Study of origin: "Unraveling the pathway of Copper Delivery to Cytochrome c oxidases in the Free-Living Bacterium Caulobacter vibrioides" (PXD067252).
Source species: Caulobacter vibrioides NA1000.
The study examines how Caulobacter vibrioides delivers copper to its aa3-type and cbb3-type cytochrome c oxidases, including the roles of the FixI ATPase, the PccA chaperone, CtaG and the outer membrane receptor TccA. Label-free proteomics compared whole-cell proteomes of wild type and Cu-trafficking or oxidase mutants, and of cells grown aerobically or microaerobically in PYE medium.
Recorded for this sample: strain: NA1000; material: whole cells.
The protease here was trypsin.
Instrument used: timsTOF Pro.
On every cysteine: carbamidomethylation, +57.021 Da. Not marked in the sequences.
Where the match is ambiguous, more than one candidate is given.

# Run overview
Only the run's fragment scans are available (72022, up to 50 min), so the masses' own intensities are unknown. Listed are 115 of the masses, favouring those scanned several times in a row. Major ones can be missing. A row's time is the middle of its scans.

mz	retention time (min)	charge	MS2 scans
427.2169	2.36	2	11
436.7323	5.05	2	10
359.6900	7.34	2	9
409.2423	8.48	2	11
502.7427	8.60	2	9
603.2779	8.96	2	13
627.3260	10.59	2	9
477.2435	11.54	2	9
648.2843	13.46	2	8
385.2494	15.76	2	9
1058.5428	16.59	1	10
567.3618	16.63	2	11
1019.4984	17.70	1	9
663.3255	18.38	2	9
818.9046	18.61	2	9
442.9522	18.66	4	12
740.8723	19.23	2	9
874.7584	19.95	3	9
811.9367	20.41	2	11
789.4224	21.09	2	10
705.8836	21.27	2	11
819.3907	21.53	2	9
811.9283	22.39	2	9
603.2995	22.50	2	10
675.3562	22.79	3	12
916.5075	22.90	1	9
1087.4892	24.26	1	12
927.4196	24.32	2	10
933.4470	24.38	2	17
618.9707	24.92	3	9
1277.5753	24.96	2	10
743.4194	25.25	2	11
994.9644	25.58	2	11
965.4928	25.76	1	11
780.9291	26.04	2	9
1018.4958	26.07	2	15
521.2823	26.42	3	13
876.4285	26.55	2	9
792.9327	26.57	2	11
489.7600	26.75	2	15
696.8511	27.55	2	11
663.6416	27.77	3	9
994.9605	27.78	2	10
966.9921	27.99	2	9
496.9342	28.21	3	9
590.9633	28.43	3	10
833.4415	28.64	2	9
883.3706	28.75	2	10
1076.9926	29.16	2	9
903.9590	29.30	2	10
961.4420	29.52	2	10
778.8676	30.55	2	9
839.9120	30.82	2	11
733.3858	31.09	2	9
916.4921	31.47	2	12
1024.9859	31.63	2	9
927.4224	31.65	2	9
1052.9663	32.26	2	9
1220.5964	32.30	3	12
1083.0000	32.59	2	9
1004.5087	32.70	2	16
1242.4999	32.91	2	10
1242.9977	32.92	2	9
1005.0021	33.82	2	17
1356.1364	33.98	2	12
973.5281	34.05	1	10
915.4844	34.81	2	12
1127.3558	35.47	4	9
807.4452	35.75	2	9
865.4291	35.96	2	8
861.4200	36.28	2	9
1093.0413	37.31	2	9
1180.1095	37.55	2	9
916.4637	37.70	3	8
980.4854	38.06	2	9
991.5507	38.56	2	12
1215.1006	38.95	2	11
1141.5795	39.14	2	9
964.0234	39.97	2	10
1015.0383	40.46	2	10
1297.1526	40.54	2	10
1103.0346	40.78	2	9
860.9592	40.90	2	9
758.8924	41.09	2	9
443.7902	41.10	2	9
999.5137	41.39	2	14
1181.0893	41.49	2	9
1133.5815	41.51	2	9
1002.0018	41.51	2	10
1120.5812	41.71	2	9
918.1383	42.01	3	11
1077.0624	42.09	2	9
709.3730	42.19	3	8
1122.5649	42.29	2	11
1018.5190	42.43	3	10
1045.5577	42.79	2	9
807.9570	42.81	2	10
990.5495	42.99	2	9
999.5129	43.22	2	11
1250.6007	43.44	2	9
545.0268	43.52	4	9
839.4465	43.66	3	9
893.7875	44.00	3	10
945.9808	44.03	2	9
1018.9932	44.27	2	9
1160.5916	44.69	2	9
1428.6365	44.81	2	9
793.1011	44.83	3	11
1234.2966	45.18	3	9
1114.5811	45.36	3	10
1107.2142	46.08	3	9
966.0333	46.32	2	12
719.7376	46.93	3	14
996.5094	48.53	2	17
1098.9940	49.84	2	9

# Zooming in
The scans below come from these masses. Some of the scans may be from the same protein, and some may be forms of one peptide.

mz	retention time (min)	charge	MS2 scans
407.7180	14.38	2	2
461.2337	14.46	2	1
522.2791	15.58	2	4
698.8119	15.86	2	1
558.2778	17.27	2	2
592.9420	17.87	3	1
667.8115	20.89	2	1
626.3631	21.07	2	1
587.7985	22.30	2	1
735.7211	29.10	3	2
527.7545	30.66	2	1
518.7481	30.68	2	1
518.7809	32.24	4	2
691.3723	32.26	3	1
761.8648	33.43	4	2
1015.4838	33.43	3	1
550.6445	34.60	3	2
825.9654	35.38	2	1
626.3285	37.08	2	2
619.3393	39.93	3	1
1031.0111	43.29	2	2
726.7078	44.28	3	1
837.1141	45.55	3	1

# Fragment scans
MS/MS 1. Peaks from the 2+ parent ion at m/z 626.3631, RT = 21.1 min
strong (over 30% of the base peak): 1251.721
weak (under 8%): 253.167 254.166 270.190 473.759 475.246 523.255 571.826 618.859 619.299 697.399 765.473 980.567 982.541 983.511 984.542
Peaks accounted for: y6 at 697.399, y9 at 982.541, b2 at 270.190, b7 at 765.473, b9 at 980.567, b2-NH3 at 253.167, precursor at 1251.721
Candidate peptides:
1. LRPSTPLSQPR (prob. 0.90)

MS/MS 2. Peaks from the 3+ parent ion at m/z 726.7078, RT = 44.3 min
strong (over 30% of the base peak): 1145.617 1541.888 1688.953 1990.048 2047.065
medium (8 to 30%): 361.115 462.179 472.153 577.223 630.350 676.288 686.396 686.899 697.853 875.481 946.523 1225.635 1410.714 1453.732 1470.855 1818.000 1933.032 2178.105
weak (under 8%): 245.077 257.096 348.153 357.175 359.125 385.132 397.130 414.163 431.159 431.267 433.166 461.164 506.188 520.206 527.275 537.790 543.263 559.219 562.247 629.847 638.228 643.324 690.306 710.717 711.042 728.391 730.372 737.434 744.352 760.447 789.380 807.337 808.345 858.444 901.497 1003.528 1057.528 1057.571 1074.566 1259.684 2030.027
Peaks accounted for: y7 at 760.447, y8 at 875.481, y9 at 946.523, y10 at 1074.566, y10^2 at 537.790, y11 at 1145.617, y12^2 at 629.847, y13^2 at 686.396, y14 at 1470.855, y15 at 1541.888, y16 at 1688.953, y17 at 1818.000, y18 at 1933.032, y19 at 1990.048, y20 at 2047.065, b4 at 361.115, b8 at 807.337, y8-NH3 at 858.444, y10-NH3 at 1057.571, y20-NH3 at 2030.027, b5-H2O at 472.153, precursor at 2178.105, int DE at 245.077, int EFA at 348.153, int FAVL at 431.267, y13^2 isotope at 686.899, b8 isotope at 808.345
Candidate peptides:
1. MGGDEFAVLLAQADKETALAK (prob. 0.99)

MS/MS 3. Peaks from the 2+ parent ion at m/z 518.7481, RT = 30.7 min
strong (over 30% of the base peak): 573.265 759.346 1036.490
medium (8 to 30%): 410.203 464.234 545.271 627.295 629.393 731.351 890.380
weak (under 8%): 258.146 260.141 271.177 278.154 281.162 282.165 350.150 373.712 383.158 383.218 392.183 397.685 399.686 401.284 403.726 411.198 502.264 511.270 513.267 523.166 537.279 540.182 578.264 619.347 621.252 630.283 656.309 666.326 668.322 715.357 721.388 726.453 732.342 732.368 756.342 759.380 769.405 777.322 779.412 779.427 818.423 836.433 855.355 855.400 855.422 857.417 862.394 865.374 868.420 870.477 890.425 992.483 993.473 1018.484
Peaks accounted for: -
Candidate peptides: no confident match

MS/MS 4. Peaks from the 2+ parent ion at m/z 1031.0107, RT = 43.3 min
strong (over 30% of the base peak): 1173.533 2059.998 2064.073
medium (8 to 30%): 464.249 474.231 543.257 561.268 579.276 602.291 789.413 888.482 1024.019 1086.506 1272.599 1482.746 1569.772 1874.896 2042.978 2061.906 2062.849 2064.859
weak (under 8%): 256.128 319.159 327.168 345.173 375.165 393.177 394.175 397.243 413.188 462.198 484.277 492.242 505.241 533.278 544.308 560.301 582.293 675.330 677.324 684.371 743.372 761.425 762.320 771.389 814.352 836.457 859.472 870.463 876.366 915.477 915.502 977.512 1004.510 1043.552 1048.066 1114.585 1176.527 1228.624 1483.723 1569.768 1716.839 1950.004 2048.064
Peaks accounted for: y3 at 319.159, y4 at 505.241, y5 at 602.291, y6 at 762.320, y7 at 876.366, y9 at 1086.506, y10 at 1173.533, y11 at 1272.599, y13 at 1482.746, y14 at 1569.772, y15 at 1716.839, y17 at 1874.896, b4 at 345.173, b5 at 492.242, b6 at 579.276, b8 at 789.413, b9 at 888.482, b3-H2O at 256.128, b4-H2O at 327.168, b5-H2O at 474.231, b6-H2O at 561.268, b9-H2O at 870.463, a5 at 464.249, int SAFS at 393.177, int SPIV at 397.243
Candidate peptides:
1. SVSAFSPIVSPLNCPWGDK (prob. 0.99)

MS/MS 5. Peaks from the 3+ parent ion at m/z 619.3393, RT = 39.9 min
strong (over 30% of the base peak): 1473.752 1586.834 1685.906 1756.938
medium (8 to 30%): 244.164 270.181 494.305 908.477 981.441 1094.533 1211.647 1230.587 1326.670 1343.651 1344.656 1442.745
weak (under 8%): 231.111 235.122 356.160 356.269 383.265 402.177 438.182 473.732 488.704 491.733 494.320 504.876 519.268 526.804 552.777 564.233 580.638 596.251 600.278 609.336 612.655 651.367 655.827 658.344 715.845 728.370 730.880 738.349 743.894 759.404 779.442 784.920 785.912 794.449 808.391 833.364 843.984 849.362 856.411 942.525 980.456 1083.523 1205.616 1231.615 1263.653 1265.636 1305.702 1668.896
Peaks accounted for: y2 at 244.164, y4 at 494.305, y5 at 609.336, y7 at 779.442, y8 at 908.477, y10 at 1211.647, y11 at 1326.670, y12 at 1473.752, y13 at 1586.834, y14 at 1685.906, y15 at 1756.938, b3 at 270.181, b4 at 383.265, y9-H2O^2 at 519.268, y12-H2O^2 at 728.370, y13-H2O^2 at 784.920, y14-NH3 at 1668.896
Candidate peptides:
1. VAVLFDRFEGLDLHPK (prob. 0.99)

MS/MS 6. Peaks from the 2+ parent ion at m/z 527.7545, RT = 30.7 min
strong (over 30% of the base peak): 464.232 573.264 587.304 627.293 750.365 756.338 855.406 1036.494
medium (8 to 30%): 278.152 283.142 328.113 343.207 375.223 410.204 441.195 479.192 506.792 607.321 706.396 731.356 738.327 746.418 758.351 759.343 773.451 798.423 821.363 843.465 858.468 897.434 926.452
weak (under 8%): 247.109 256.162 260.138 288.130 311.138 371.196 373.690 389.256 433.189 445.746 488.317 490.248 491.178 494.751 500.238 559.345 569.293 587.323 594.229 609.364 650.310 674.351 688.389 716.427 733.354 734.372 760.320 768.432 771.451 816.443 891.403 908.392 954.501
Peaks accounted for: y2 at 278.152, y3 at 464.232, y4 at 627.293, y5 at 756.338, y6 at 855.406, y7 at 926.452, b7 at 908.392, y5-H2O at 738.327, b4-H2O at 410.204, b5-H2O at 573.264, b6-H2O at 759.343, b6-NH3 at 760.320, int EYW at 479.192
Candidate peptides:
1. QAVEYWMK (prob. 0.99)

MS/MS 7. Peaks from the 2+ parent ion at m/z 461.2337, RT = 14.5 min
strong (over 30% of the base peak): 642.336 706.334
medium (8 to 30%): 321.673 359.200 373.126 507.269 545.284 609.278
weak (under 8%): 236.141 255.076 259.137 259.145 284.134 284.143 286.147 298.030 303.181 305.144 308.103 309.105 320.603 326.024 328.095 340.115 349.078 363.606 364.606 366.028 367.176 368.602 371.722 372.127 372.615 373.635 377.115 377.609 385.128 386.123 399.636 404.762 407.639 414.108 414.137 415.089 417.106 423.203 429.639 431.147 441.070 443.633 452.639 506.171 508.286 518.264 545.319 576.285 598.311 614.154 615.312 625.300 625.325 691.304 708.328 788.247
Peaks accounted for: y3 at 423.203, y4 at 609.278, y4^2 at 305.144, y5 at 706.334, y2-NH3 at 259.137, y4-CH4SO at 545.284, y5-CH4SO at 642.336
Candidate peptides:
1. SKPWM[Oxidation]TR (prob. 0.80)
2. something unlisted (prob. 0.20)

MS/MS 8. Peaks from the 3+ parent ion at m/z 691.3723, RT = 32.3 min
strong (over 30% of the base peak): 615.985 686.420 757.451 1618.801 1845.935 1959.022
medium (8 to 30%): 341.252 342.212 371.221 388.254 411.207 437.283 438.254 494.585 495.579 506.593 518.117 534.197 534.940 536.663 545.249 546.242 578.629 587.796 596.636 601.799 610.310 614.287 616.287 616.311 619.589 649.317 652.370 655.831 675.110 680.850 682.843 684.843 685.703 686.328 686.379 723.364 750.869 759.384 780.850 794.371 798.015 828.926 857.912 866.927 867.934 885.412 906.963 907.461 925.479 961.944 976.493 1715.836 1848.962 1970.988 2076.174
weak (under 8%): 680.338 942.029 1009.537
Peaks accounted for: y3 at 388.254, y7 at 686.420, y8 at 757.451, y10 at 1009.537, y14^2 at 759.384, y15 at 1618.801, y16^2 at 866.927, y17 at 1845.935, y17^3 at 615.985, y18 at 1959.022, b14^2 at 750.869, b17^2 at 906.963, y16-NH3 at 1715.836, y16-H2O^2 at 857.912, b4-NH3 at 437.283, b11-H2O^2 at 649.317, b12-H2O^2 at 684.843, precursor-NH3^3 at 685.703, b17^2 isotope at 907.461
Candidate peptides:
1. ILINTHAHYDHAGGLAQLK (prob. 0.99)

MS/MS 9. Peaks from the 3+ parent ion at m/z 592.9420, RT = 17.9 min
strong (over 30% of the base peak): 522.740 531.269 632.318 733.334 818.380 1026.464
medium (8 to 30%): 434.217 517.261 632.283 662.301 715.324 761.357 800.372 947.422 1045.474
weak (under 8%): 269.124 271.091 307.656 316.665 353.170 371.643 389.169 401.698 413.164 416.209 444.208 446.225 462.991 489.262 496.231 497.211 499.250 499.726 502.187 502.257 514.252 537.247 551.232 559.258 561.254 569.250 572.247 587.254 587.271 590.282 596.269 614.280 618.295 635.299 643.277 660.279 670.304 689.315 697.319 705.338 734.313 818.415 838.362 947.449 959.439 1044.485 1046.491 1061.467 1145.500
Peaks accounted for: y3 at 434.217, y4 at 531.269, y5 at 632.318, y5^2 at 316.665, y6 at 761.357, y7 at 818.380, y8 at 947.422, y9 at 1044.485, y9^2 at 522.740, y15^3 at 559.258, b4 at 446.225, b5 at 561.254, b6 at 662.301, b7 at 733.334, b9 at 959.439, b11 at 1145.500, y3-H2O at 416.209, y4-NH3 at 514.252, y5-H2O^2 at 307.656, y7-H2O at 800.372, y9-H2O at 1026.464, b7-H2O at 715.324, b10-H2O^2 at 499.726, a7 at 705.338, precursor-NH3^3 at 587.271, int TDTA at 389.169, int PEGE at 413.164
Candidate peptides:
1. TDKTDTAPEGETPMQR (prob. 0.99)

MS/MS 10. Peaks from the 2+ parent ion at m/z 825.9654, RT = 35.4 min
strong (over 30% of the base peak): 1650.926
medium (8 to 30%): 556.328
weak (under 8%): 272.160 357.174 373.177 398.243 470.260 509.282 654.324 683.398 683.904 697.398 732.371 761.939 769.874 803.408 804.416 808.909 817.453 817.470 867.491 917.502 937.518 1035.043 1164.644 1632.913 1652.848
Peaks accounted for: y4 at 556.328, y13^2 at 683.398, b4 at 357.174, b5 at 470.260, b10 at 867.491, y5-NH3 at 654.324, y8-NH3 at 937.518, y11-NH3 at 1164.644, precursor-NH3^2 at 817.453, precursor at 1650.926, y13^2 isotope at 683.904
Candidate peptides:
1. EGVAIGAVAVIDQRPR (prob. 0.90)

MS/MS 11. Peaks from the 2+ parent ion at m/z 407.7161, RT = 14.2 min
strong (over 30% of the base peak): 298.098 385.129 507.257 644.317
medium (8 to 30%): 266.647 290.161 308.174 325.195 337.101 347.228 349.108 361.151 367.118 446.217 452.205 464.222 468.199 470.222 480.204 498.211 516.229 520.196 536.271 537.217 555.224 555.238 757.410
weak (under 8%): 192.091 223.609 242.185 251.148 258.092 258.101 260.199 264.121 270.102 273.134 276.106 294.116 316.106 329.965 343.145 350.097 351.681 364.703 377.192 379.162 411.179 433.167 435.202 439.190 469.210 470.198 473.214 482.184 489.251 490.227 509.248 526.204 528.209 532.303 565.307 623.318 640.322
Peaks accounted for: y2 at 260.199, y3 at 347.228, y4 at 507.257, y5 at 644.317, y6 at 757.410, b3 at 308.174, b4 at 468.199, b5 at 555.238, y2-H2O at 242.185, y4-H2O at 489.251, y4-NH3 at 490.227, b3-H2O at 290.161, b5-H2O at 537.217, int HCS-H2O at 367.118, int HCS at 385.129, int LHC at 411.179, int LHCS at 498.211
Candidate peptides:
1. GLHCSLK (prob. 0.99)

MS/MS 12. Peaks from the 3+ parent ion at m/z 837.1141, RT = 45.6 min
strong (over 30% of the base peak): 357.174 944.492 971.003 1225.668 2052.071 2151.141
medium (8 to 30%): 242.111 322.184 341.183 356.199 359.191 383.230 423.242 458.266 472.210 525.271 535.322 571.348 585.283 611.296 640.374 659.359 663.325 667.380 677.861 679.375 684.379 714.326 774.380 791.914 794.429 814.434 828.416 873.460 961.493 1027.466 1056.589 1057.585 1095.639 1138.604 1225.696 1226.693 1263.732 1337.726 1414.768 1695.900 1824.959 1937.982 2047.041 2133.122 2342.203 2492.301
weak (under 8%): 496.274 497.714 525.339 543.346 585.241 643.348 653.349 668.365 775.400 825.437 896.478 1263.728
Peaks accounted for: y2 at 322.184, y5 at 659.359, y6 at 774.380, y7 at 873.460, y8 at 944.492, y9 at 1057.585, y11 at 1225.668, y12^2 at 677.861, y14^2 at 791.914, y15 at 1695.900, y16 at 1824.959, y18 at 2052.071, y19 at 2151.141, b4 at 359.191, b5 at 458.266, b6 at 571.348, b8 at 814.434, y17-NH3^2 at 961.493, y19-H2O at 2133.122, b3-H2O at 242.111, b4-H2O at 341.183, b7-H2O at 667.380, b7-NH3 at 668.365, b11-NH3 at 1138.604, a6 at 543.346, int LNE at 357.174
Candidate peptides:
1. TASVVLNELDIEPAIAVDTHVFR (prob. 0.99)

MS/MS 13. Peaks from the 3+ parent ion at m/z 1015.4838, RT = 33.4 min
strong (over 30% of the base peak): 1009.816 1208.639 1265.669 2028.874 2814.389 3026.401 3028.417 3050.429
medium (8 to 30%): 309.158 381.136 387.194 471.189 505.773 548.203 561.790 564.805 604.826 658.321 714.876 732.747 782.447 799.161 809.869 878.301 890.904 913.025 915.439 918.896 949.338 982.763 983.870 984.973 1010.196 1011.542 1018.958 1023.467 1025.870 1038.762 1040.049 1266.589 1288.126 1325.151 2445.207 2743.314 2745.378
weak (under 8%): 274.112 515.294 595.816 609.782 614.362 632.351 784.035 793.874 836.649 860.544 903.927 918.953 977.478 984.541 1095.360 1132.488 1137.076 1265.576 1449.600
Peaks accounted for: y3 at 387.194, y4 at 515.294, y5 at 614.362, y7 at 782.447, y9^2 at 505.773, y11 at 1208.639, y11^2 at 604.826, y12 at 1265.669, y13^2 at 714.876, y24^2 at 1288.126, y26 at 2743.314, y27 at 2814.389, b18^2 at 918.896, b25^2 at 1265.576, y11-H2O^2 at 595.816, b4-H2O at 381.136, precursor-NH3^3 at 1009.816
Candidate peptides:
1. DDAPAMTAGHHIGDNIYGPTPMPAVKPDR (prob. 0.90)

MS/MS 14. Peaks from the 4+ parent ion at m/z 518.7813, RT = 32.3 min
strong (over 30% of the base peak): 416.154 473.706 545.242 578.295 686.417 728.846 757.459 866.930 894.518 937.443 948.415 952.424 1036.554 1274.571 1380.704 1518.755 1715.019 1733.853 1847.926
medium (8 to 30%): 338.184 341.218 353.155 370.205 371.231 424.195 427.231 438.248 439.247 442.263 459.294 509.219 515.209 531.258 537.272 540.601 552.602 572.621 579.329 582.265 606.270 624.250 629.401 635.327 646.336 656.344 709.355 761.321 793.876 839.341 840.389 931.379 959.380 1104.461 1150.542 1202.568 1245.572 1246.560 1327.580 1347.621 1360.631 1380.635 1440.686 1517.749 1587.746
The same neutral mass as scan 8, in a different charge state and at about the same time. Shared peaks include that scan's y7, y8 and y16^2.
Peaks accounted for: y4 at 459.294, y6 at 629.401, y7 at 686.417, y8 at 757.459, y9 at 894.518, y13 at 1380.704, y14 at 1517.749, y16^2 at 866.930, y16^3 at 578.295, y3-NH3 at 371.231, y4-NH3 at 442.263, y9-NH3^2 at 439.247, y12-H2O^2 at 646.336, precursor^2 at 1036.554, int LIN at 341.218, int NTH at 353.155, int HYD at 416.154, int NTHA at 424.195, y14 isotope at 1518.755
Candidate peptides:
1. ILINTHAHYDHAGGLAQLK (prob. 0.90)

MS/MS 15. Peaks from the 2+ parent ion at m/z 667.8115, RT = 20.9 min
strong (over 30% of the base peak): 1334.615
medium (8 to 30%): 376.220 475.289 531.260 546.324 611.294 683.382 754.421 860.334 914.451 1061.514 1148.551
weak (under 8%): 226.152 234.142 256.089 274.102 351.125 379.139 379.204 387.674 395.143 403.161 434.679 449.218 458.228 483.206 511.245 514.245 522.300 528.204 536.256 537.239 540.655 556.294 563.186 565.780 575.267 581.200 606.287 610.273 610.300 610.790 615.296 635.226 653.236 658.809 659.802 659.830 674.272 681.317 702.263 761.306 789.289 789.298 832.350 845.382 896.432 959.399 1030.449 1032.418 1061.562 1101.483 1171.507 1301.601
Peaks accounted for: y2 at 234.142, y4 at 376.220, y5 at 475.289, y6 at 546.324, y7 at 683.382, y8 at 754.421, y9 at 914.451, y10 at 1061.514, y10^2 at 531.260, y11 at 1148.551, y12^2 at 610.300, b3 at 274.102, b5 at 581.200, b7 at 789.298, b8 at 860.334, b9 at 959.399, b10 at 1030.449, b11 at 1101.483, y9-H2O at 896.432, y9-NH3^2 at 449.218, y11-H2O^2 at 565.780, b3-H2O at 256.089, b4-H2O at 403.161, b5-H2O at 563.186, a7 at 761.306, precursor-H2O^2 at 658.809, precursor at 1334.615
Candidate peptides:
1. DASFCAHAVAASK (prob. 0.99)

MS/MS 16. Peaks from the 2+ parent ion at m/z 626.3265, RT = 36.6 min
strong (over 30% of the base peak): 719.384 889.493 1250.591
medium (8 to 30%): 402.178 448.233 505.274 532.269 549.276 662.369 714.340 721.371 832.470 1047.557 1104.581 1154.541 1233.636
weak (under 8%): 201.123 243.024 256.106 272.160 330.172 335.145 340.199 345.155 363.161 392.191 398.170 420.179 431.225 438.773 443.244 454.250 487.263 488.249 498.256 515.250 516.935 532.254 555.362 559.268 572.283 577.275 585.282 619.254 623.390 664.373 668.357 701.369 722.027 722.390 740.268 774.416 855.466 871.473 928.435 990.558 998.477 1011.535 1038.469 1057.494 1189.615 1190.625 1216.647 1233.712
Peaks accounted for: y2 at 335.145, y3 at 448.233, y4 at 549.276, y5 at 662.369, y6 at 719.384, y7 at 832.470, y8 at 889.493, y10 at 1047.557, y11 at 1104.581, b4 at 363.161, y4-NH3 at 532.254, y6-H2O at 701.369, y8-H2O at 871.473, y9-NH3^2 at 487.263, b4-H2O at 345.155, b5-H2O at 402.178, b7-H2O at 572.283, int TGL at 272.160, int LTIC at 488.249
Candidate peptides:
1. FGGTGLGLTICR (prob. 0.99)

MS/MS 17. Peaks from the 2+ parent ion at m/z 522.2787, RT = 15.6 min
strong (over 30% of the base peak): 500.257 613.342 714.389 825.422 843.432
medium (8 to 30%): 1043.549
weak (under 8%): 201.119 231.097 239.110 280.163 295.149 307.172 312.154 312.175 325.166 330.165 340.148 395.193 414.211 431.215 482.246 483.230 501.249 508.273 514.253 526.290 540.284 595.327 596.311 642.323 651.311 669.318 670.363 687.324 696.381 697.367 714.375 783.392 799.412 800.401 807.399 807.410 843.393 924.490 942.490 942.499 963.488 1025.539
Peaks accounted for: y2 at 312.175, y4 at 500.257, y5 at 613.342, y5^2 at 307.172, y6 at 714.389, y7 at 843.432, y8 at 942.499, b3 at 330.165, b4 at 431.215, y2-NH3 at 295.149, y4-H2O at 482.246, y4-NH3 at 483.230, y5-H2O at 595.327, y5-NH3 at 596.311, y6-H2O at 696.381, y6-NH3 at 697.367, y7-H2O at 825.422, y8-H2O at 924.490, b3-H2O at 312.154, b5-H2O at 526.290, precursor at 1043.549, int ET at 231.097
Candidate peptides:
1. TVETLSTHR (prob. 0.99)

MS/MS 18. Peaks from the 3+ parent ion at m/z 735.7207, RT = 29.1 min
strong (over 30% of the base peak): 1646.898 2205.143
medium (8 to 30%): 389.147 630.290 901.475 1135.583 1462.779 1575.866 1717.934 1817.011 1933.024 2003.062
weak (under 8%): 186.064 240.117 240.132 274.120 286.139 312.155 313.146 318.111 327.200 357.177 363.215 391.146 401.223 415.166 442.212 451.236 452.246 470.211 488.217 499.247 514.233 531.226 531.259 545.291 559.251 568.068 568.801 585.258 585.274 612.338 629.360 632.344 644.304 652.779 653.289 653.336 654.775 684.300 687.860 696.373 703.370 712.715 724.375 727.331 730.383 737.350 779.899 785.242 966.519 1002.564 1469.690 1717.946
Peaks accounted for: y7 at 703.370, y9 at 901.475, y9^2 at 451.236, y11 at 1135.583, y12^2 at 632.344, y13^2 at 696.373, y14 at 1462.779, y15 at 1575.866, y16 at 1646.898, y17 at 1717.934, y18 at 1817.011, y19^2 at 966.519, y20 at 2003.062, b3 at 274.120, b4 at 389.147, b5 at 488.217, b6 at 559.251, b7 at 630.290, y13-NH3^2 at 687.860, b5-H2O at 470.211, a6 at 531.259, precursor at 2205.143, int ADV at 286.139, int MAD at 318.111, int AAIA at 327.200, int ADVA at 357.177, int KPH at 363.215
Candidate peptides:
1. AMADVAAIAQKPHPTGSAEIAR (prob. 0.99)

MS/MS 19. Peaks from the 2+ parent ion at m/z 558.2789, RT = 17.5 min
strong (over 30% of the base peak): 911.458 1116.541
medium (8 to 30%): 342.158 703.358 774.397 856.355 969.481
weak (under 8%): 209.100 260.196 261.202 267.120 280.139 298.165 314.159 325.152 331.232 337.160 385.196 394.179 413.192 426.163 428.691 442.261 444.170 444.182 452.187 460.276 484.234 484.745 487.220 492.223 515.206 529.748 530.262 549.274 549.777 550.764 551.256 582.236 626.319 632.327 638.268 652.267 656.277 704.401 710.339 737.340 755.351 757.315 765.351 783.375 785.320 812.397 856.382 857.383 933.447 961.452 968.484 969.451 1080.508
Peaks accounted for: y2 at 260.196, y3 at 331.232, y4 at 460.276, y6 at 632.327, y7 at 703.358, y8 at 774.397, y9 at 911.458, y10 at 968.484, y10^2 at 484.745, b3 at 342.158, b4 at 413.192, b5 at 484.234, b7 at 656.277, b8 at 785.320, b9 at 856.355, b9^2 at 428.691, b10 at 969.451, y4-H2O at 442.261, b7-H2O at 638.268, a3 at 314.159, a4 at 385.196, precursor-H2O^2 at 549.274, int HAA at 280.139, int GHAA at 337.160
Candidate peptides:
1. FGHAAGDEALK (prob. 0.99)

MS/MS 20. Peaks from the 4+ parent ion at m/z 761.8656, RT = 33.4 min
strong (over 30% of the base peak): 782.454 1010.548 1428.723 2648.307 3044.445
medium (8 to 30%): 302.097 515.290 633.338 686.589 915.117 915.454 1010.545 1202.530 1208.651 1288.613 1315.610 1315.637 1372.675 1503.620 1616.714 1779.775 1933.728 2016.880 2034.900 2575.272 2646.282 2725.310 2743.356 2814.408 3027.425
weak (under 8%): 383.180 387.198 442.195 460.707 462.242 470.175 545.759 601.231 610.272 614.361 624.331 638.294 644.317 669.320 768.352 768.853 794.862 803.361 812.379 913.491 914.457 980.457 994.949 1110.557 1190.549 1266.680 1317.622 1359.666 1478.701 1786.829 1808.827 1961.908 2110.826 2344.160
Same neutral mass as scan 13, at another charge and at about the same time. The peaks in common include scan 13's y3, y4, y5, y7, y11, y26 and y27.
Peaks accounted for: y3 at 387.198, y4 at 515.290, y5 at 614.361, y7 at 782.454, y8 at 913.491, y9 at 1010.545, y11 at 1208.651, y12^2 at 633.338, y13 at 1428.723, y17^2 at 914.457, y24 at 2575.272, y25 at 2646.282, y26 at 2743.356, y26^3 at 915.117, y26^4 at 686.589, y27 at 2814.408, b3 at 302.097, b6 at 601.231, b15 at 1503.620, b16 at 1616.714, b17 at 1779.775, b20 at 2034.900, y12-H2O^2 at 624.331, y26-H2O at 2725.310, b20-H2O at 2016.880, precursor at 3044.445, y26^3 isotope at 915.454
Candidate peptides:
1. DDAPAMTAGHHIGDNIYGPTPMPAVKPDR (prob. 0.99)

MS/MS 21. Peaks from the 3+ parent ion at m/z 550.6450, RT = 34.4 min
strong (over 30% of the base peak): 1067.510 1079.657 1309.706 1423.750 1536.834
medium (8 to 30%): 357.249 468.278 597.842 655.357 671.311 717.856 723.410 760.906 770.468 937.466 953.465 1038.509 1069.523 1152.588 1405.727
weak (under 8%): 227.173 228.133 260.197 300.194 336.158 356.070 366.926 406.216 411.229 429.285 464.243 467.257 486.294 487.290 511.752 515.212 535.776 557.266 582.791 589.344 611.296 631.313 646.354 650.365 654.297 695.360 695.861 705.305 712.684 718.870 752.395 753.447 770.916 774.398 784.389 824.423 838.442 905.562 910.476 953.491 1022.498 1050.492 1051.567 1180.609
Peaks accounted for: -
Candidate peptides: none found

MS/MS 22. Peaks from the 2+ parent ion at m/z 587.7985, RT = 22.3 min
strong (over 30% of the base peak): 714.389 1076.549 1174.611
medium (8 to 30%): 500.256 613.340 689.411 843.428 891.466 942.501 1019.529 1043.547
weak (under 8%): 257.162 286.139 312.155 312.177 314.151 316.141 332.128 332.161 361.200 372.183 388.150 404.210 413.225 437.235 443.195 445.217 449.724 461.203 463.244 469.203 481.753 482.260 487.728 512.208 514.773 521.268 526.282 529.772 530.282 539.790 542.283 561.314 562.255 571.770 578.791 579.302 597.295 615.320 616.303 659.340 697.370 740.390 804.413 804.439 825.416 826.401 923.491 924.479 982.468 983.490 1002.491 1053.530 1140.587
Compared with scan 17, the neutral mass is about 131.04 Da heavier. The peaks in common include scan 17's y2, y4, y5, y6, y7 and y8. Shifted by that mass: scan 17's b3 to 461.203 (b4 here), b4 to 562.255 (b5 here).
Peaks accounted for: y2 at 312.177, y3 at 413.225, y4 at 500.256, y5 at 613.340, y6 at 714.389, y7 at 843.428, y8 at 942.501, y9 at 1043.547, b3 at 332.161, b4 at 461.203, b5 at 562.255, y6-NH3 at 697.370, y7-H2O at 825.416, y7-NH3 at 826.401, y8-H2O at 924.479, y8-NH3^2 at 463.244, b3-H2O at 314.151, b4-H2O at 443.195, b9-H2O at 982.468, precursor-H2O^2 at 578.791
Candidate peptides:
1. MTVETLSTHR (prob. 0.99)

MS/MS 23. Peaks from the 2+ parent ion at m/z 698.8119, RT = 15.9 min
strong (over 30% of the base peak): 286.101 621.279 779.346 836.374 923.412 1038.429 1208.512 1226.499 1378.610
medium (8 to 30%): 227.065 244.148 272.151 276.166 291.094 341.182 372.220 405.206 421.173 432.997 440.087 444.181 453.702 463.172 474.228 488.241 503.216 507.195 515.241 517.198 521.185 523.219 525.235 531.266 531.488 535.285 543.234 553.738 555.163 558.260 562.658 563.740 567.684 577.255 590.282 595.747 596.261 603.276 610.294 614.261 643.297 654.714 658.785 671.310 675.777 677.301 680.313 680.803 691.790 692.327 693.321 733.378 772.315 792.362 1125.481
Peaks accounted for: y2 at 276.166, y3 at 405.206, y5 at 621.279, y6 at 692.327, y7 at 779.346, y8 at 836.374, y9 at 923.412, y10 at 1038.429, y11 at 1125.481, y12 at 1226.499, b5 at 474.228, y4-NH3 at 503.216, y5-H2O at 603.276, y9-NH3^2 at 453.702, y12-H2O at 1208.512, b4-H2O at 341.182, b6-H2O at 543.234
Candidate peptides:
1. GITSDSGSATDETR (prob. 0.99)

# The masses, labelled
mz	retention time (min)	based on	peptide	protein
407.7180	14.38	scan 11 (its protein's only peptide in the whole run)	GLHCSLK	DUF5076 domain-containing protein (A0A0H3CDA6) (rests on one peptide)
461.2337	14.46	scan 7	SKPWM[Oxidation]TR (uncertain)	Uncharacterized protein (A0A0H3C8K8), if the peptide is right
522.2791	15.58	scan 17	TVETLSTHR	S-formylglutathione hydrolase (A0A0H3CB24)
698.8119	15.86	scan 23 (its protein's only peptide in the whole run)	GITSDSGSATDETR	TonB-dependent receptor (A0A0H3C5I6) (rests on one peptide)
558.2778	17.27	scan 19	FGHAAGDEALK	diguanylate cyclase (F5CR26)
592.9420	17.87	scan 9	TDKTDTAPEGETPMQR	Uncharacterized protein (A0A0H3C8K8)
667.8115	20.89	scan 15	DASFCAHAVAASK	histidine kinase (A0A0H3CC97)
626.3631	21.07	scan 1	LRPSTPLSQPR	Vacuolar membrane protease (A0A0H3CEY6)
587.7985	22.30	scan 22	MTVETLSTHR	S-formylglutathione hydrolase (A0A0H3CB24)
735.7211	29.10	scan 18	AMADVAAIAQKPHPTGSAEIAR	Vacuolar membrane protease (A0A0H3CEY6)
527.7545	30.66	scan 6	QAVEYWMK	DUF3606 domain-containing protein (A0A0H3C5V9)
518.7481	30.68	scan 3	unlabelled	-
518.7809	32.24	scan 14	ILINTHAHYDHAGGLAQLK	Beta-lactamase, type II (A0A0H3C8I8)
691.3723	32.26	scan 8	ILINTHAHYDHAGGLAQLK	Beta-lactamase, type II (A0A0H3C8I8)
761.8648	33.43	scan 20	DDAPAMTAGHHIGDNIYGPTPMPAVKPDR	Beta-lactamase, type II (A0A0H3C8I8)
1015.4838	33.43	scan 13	DDAPAMTAGHHIGDNIYGPTPMPAVKPDR	Beta-lactamase, type II (A0A0H3C8I8)
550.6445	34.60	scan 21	unlabelled	-
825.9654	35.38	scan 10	EGVAIGAVAVIDQRPR	histidine kinase (A0A0H3CC97)
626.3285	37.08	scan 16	FGGTGLGLTICR	histidine kinase (A0A0H3CC97)
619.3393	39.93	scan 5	VAVLFDRFEGLDLHPK	nth
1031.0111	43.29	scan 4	SVSAFSPIVSPLNCPWGDK	S-formylglutathione hydrolase (A0A0H3CB24)
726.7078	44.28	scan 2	MGGDEFAVLLAQADKETALAK	diguanylate cyclase (F5CR26)
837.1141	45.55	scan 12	TASVVLNELDIEPAIAVDTHVFR	nth

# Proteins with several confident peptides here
- Scans 1 and 18: 2 peptides of Vacuolar membrane protease (CCNA_03445, A0A0H3CEY6). These scans cover residues 44-65 and 711-721 of its 805 residues.
- Scans 2 and 19: 2 peptides of diguanylate cyclase (F5CR26). These scans cover residues 132-142 and 161-181 of its 237 residues.
- Scans 4, 17 and 22: 3 peptides of S-formylglutathione hydrolase (CCNA_02600, A0A0H3CB24). These scans cover residues 1-10 and 165-183 of its 277 residues.
- Scans 5 and 12: 2 peptides of Endonuclease III (nth, A0A0H3CCN1). These scans cover residues 35-50 and 150-172 of its 241 residues.
- Scans 8, 13, 14 and 20: 2 peptides of Beta-lactamase, type II (CCNA_02223, A0A0H3C8I8). These scans cover residues 91-109 and 121-149 of its 289 residues.
- Scans 10, 15 and 16: 3 peptides of histidine kinase (CCNA_03066, A0A0H3CC97). These scans cover residues 72-84, 121-136 and 510-521 of its 696 residues.